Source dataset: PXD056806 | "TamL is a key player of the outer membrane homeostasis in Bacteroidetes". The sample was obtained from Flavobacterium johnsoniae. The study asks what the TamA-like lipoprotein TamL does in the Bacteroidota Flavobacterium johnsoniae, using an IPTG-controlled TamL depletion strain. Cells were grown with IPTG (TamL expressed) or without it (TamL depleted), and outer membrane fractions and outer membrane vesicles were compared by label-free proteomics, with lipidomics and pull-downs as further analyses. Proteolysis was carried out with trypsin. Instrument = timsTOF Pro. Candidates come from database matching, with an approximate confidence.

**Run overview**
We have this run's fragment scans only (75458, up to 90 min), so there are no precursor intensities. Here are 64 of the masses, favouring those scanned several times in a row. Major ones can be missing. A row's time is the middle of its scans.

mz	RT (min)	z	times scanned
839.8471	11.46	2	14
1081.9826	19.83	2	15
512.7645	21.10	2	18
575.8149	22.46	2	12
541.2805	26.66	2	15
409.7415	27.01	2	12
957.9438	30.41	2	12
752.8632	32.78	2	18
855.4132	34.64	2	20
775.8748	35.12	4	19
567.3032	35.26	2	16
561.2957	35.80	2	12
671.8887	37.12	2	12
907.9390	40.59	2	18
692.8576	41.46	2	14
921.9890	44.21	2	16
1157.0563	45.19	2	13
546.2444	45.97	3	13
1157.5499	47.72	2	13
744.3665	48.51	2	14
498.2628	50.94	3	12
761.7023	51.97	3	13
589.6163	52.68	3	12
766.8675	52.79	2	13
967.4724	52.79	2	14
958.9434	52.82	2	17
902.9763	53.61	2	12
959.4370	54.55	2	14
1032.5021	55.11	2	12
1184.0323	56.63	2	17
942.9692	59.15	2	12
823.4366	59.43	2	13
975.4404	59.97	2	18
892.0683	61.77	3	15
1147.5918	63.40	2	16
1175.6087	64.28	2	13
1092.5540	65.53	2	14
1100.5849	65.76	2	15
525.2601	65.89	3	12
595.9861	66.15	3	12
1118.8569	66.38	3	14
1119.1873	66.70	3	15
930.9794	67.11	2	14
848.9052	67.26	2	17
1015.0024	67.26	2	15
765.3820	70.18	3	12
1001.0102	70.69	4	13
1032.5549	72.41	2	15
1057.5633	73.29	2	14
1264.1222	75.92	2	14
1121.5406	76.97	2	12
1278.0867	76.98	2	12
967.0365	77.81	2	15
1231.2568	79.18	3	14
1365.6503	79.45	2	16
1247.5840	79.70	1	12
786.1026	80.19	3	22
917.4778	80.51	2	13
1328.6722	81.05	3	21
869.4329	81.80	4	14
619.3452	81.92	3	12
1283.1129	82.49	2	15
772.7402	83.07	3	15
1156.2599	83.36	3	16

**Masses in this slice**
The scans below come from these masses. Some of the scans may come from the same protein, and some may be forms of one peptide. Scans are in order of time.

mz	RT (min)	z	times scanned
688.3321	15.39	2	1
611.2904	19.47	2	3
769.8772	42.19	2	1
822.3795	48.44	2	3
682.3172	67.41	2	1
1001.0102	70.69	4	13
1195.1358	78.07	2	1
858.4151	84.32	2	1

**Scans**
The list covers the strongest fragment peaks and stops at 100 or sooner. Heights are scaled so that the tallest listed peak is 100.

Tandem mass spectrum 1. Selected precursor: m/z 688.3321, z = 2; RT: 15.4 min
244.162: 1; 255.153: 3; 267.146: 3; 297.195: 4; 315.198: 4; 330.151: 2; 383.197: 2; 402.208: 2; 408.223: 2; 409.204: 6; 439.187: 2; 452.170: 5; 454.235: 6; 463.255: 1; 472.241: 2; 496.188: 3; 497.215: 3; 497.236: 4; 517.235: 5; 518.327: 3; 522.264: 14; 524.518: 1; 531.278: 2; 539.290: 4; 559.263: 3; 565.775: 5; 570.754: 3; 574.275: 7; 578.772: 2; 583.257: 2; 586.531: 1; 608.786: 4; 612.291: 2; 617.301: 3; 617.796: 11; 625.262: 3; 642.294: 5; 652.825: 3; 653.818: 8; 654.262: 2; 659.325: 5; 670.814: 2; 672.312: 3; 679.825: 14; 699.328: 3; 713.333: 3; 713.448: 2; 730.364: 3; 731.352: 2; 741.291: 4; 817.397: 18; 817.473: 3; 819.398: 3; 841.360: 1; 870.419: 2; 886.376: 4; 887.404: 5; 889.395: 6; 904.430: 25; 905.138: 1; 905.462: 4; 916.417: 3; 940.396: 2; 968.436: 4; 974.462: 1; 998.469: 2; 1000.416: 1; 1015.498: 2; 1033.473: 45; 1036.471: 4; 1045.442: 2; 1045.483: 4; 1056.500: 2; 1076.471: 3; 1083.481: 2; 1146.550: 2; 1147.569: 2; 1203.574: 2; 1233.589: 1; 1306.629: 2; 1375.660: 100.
Ranking: {"AASIESSAHNNFK": "confident"}
Protein: Enoyl-[acyl-carrier protein] reductase II (SAMN05444388_105137, A0A1M5NVB5)
Fragment ions:
408.223	y3
409.204	y7 2+
454.235	b5-H2O
472.241	b5
517.235	y9 2+
522.264	y4
531.278	a6
559.263	b6
608.786	y11-NH3 2+
617.301	y11 2+
642.294	y5-NH3
652.825	y12 2+
659.325	y5
679.825	p-NH3 2+
699.328	b8-H2O
713.333	y6-NH3
730.364	y6
817.397	y7
887.404	y8-NH3
904.430	y8
968.436	b10
1033.473	y9
1146.550	y10
1233.589	y11
1375.660	p

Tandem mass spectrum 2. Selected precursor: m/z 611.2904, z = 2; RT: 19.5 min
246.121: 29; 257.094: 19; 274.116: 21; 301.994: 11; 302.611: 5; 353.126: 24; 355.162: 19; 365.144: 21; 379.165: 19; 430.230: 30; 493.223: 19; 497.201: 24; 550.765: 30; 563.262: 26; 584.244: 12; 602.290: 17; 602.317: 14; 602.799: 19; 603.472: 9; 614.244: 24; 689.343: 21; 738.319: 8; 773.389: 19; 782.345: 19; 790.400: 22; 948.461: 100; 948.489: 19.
Ranking: {"SWGTTSTAPDAK": "probable"}
Protein: Phosphate-selective porin O and P (SAMN05444388_11164, A0A1M7EWZ4)
Fragment ions:
246.121	a2
274.116	b2
355.162	internal-APDA
430.230	y4
602.290	p-H2O 2+
602.317	y6
689.343	y7
790.400	y8
948.461	y10

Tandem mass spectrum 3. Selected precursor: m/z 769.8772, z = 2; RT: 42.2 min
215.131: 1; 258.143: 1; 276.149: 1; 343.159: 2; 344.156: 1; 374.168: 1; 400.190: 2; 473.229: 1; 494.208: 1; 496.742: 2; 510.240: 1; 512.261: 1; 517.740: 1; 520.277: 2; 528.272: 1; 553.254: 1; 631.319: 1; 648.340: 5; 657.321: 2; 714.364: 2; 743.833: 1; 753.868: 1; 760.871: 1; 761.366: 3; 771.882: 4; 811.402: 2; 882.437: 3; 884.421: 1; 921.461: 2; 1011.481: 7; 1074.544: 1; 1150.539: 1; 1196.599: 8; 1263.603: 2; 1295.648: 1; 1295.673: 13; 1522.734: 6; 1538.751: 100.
Ranking: {"NEVGKEAYQMLEK": "confident"}
Protein: 2OG-Fe(II) oxygenase (Fjoh_2839, A5FG14)
Fragment ions:
258.143	y2-H2O
343.159	b3
400.190	b4
494.208	internal-AYQM
510.240	b9 2+
520.277	y4
528.272	b5
631.319	y5-NH3
648.340	y5
657.321	b6
760.871	p-H2O 2+
761.366	p-NH3 2+
811.402	y6
882.437	y7
1011.481	y8
1150.539	b10
1196.599	y10
1263.603	b11
1295.673	y11
1538.751	p

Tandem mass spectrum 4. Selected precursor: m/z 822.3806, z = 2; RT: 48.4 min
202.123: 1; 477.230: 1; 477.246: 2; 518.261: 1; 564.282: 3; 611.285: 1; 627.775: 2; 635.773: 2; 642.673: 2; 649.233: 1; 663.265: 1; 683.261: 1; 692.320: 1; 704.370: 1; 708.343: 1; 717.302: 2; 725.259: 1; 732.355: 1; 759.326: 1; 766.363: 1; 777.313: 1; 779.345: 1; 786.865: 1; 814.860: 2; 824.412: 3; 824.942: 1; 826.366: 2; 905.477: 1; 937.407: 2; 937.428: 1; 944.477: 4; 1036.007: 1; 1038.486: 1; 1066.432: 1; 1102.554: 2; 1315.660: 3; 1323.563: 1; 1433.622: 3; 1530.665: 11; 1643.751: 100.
Ranking: {"IPYGFENMQSSSQR": "confident"}
Protein: Phosphate-selective porin O and P (SAMN05444388_11164, A0A1M7EWZ4)
Fragment ions:
477.246	y4
564.282	y5
635.773	y11 2+
692.320	y6
717.302	y12 2+
937.407	y8
1323.563	b12-H2O
1433.622	y12
1530.665	y13
1643.751	p

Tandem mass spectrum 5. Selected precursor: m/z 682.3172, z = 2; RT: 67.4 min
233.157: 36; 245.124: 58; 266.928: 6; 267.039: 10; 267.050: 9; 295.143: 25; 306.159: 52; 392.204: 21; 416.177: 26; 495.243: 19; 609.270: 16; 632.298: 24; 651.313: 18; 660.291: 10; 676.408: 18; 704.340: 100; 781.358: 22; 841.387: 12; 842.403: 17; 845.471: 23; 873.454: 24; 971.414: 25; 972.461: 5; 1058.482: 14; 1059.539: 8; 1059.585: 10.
Ranking: {"PFFMHPVSDMR": "confident"}
Protein: 2OG-Fe(II) oxygenase (Fjoh_2839, A5FG14)
Fragment ions:
245.124	b2
295.143	y5-H2O 2+
306.159	y2
392.204	b3
416.177	internal-FMH
632.298	a5
660.291	b5
704.340	y6
841.387	y7
1058.482	b9

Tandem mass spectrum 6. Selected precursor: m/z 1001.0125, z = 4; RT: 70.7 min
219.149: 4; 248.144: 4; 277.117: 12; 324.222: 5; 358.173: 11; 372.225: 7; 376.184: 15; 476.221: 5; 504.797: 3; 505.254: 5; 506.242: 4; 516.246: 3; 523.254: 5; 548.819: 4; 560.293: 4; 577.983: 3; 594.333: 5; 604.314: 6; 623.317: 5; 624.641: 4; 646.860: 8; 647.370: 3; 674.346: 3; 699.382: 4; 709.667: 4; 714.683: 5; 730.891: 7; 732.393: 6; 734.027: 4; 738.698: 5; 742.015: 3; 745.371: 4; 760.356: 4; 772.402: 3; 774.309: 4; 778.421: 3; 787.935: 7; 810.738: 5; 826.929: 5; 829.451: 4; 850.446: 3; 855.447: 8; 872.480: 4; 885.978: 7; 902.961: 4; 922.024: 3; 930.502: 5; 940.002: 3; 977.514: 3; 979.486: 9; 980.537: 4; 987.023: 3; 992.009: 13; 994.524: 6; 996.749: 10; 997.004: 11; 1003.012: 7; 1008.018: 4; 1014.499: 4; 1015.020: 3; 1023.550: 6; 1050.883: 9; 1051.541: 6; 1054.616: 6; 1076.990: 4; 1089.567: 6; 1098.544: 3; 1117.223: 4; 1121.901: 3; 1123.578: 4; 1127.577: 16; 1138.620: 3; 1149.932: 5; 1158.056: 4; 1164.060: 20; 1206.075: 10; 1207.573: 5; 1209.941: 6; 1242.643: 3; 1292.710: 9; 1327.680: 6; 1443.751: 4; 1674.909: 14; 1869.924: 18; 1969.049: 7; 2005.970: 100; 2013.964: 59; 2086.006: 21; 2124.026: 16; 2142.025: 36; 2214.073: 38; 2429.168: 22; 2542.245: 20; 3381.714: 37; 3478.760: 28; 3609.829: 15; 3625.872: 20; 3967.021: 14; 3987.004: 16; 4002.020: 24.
Ranking: unknown
A peptide near this m/z would explain some peaks: EFVFVNNGTKPLIITNAQGSC[Carbamidomethyl]GC[Carbamidomethyl]TVPTSPKEPIAPGAK (4+, m/z 1000.76): b2 277.117, y4 372.225, b3 376.184, b4 523.254, y18 1869.924, y20 2013.964, y21 2142.025

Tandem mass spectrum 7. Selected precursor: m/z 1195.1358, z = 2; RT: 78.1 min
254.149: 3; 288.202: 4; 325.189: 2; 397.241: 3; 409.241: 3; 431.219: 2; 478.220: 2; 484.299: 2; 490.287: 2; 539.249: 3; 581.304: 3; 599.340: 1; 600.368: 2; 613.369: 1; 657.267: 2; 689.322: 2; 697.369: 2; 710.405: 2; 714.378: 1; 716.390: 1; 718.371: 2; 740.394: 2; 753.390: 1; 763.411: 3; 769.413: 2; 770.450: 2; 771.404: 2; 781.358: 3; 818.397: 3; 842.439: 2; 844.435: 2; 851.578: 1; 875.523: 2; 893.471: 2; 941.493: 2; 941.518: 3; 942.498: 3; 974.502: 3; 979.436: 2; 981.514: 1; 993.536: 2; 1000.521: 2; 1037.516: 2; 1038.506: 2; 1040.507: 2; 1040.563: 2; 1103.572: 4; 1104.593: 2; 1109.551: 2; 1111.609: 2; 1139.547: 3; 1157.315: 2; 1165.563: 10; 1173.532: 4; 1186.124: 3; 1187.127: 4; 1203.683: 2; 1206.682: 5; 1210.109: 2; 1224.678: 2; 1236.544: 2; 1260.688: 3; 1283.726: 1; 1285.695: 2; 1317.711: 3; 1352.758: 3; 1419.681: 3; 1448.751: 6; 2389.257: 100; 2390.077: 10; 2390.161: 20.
Ranking: {"LASAVSNAGGLGLIGAGSMYPDVLR": "probable"}
Protein: Enoyl-[acyl-carrier protein] reductase II (SAMN05444388_105137, A0A1M5NVB5)
Fragment ions:
254.149	b3-H2O
288.202	y2
325.189	b4-H2O
599.340	y5
714.378	b8
753.390	b9-H2O
771.404	b9
893.471	y7
941.493	b11
974.502	y20 2+
981.514	b12-NH3
1037.516	y9
1111.609	b13
1165.563	y11
1186.124	p-H2O 2+
1206.682	b14-H2O
1224.678	b14
1352.758	b16
1448.751	y14
2389.257	p

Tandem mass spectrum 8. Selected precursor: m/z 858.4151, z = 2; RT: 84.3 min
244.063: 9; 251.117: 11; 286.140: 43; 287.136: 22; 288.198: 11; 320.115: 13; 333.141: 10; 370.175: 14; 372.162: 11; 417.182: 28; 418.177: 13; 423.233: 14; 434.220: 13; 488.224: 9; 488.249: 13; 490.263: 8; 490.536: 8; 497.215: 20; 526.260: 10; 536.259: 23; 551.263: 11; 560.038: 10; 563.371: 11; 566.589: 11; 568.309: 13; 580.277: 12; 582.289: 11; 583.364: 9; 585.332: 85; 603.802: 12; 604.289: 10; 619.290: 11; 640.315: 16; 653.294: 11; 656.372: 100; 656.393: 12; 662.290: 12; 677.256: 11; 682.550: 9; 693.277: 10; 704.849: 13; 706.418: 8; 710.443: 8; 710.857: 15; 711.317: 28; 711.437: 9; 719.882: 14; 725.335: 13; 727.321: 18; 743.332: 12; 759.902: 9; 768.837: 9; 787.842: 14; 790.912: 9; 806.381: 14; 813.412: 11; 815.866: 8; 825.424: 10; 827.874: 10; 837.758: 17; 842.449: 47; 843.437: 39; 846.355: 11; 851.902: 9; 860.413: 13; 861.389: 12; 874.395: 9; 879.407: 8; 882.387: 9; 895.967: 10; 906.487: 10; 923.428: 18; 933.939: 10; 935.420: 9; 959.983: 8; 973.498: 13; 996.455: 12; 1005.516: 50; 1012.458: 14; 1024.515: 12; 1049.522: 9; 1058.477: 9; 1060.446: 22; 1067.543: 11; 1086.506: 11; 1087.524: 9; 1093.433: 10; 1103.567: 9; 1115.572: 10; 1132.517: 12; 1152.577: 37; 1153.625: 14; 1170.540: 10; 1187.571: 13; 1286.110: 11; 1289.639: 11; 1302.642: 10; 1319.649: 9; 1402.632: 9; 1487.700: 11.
Ranking: {"DLGMFFYWAPAEIR": "confident"}
Protein: Phosphate-selective porin O and P (SAMN05444388_11164, A0A1M7EWZ4)
Fragment ions:
286.140	b3
288.198	y2
417.182	b4
497.215	internal-FYW
568.309	y5-NH3
585.332	y5
656.372	y6
711.317	b6
825.424	y7-NH3
842.449	y7
874.395	b7
1005.516	y8
1060.446	b8
1152.577	y9
1487.700	y12

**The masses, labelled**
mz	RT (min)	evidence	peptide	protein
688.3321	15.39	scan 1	AASIESSAHNNFK	Enoyl-[acyl-carrier protein] reductase II (A0A1M5NVB5)
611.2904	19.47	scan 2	SWGTTSTAPDAK	Phosphate-selective porin O and P (A0A1M7EWZ4)
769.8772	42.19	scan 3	NEVGKEAYQMLEK	2OG-Fe(II) oxygenase (A5FG14)
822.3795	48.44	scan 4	IPYGFENMQSSSQR	Phosphate-selective porin O and P (A0A1M7EWZ4)
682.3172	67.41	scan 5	PFFMHPVSDMR	2OG-Fe(II) oxygenase (A5FG14)
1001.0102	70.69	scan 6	unknown	-
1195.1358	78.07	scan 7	LASAVSNAGGLGLIGAGSMYPDVLR	Enoyl-[acyl-carrier protein] reductase II (A0A1M5NVB5)
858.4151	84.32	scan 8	DLGMFFYWAPAEIR	Phosphate-selective porin O and P (A0A1M7EWZ4)

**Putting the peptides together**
- Scans 1 and 7: 2 peptides of Enoyl-[acyl-carrier protein] reductase II (SAMN05444388_105137, A0A1M5NVB5). These scans cover residues 27-51 and 196-208 of its 314 residues.
- Scans 2, 4 and 8: 3 peptides of Phosphate-selective porin O and P (SAMN05444388_11164, A0A1M7EWZ4). These scans cover residues 88-99, 167-180 and 198-211 of its 431 residues.
- Scans 3 and 5: 2 peptides of 2OG-Fe(II) oxygenase (Fjoh_2839, A5FG14). These scans cover residues 130-142 and 269-279 of its 316 residues.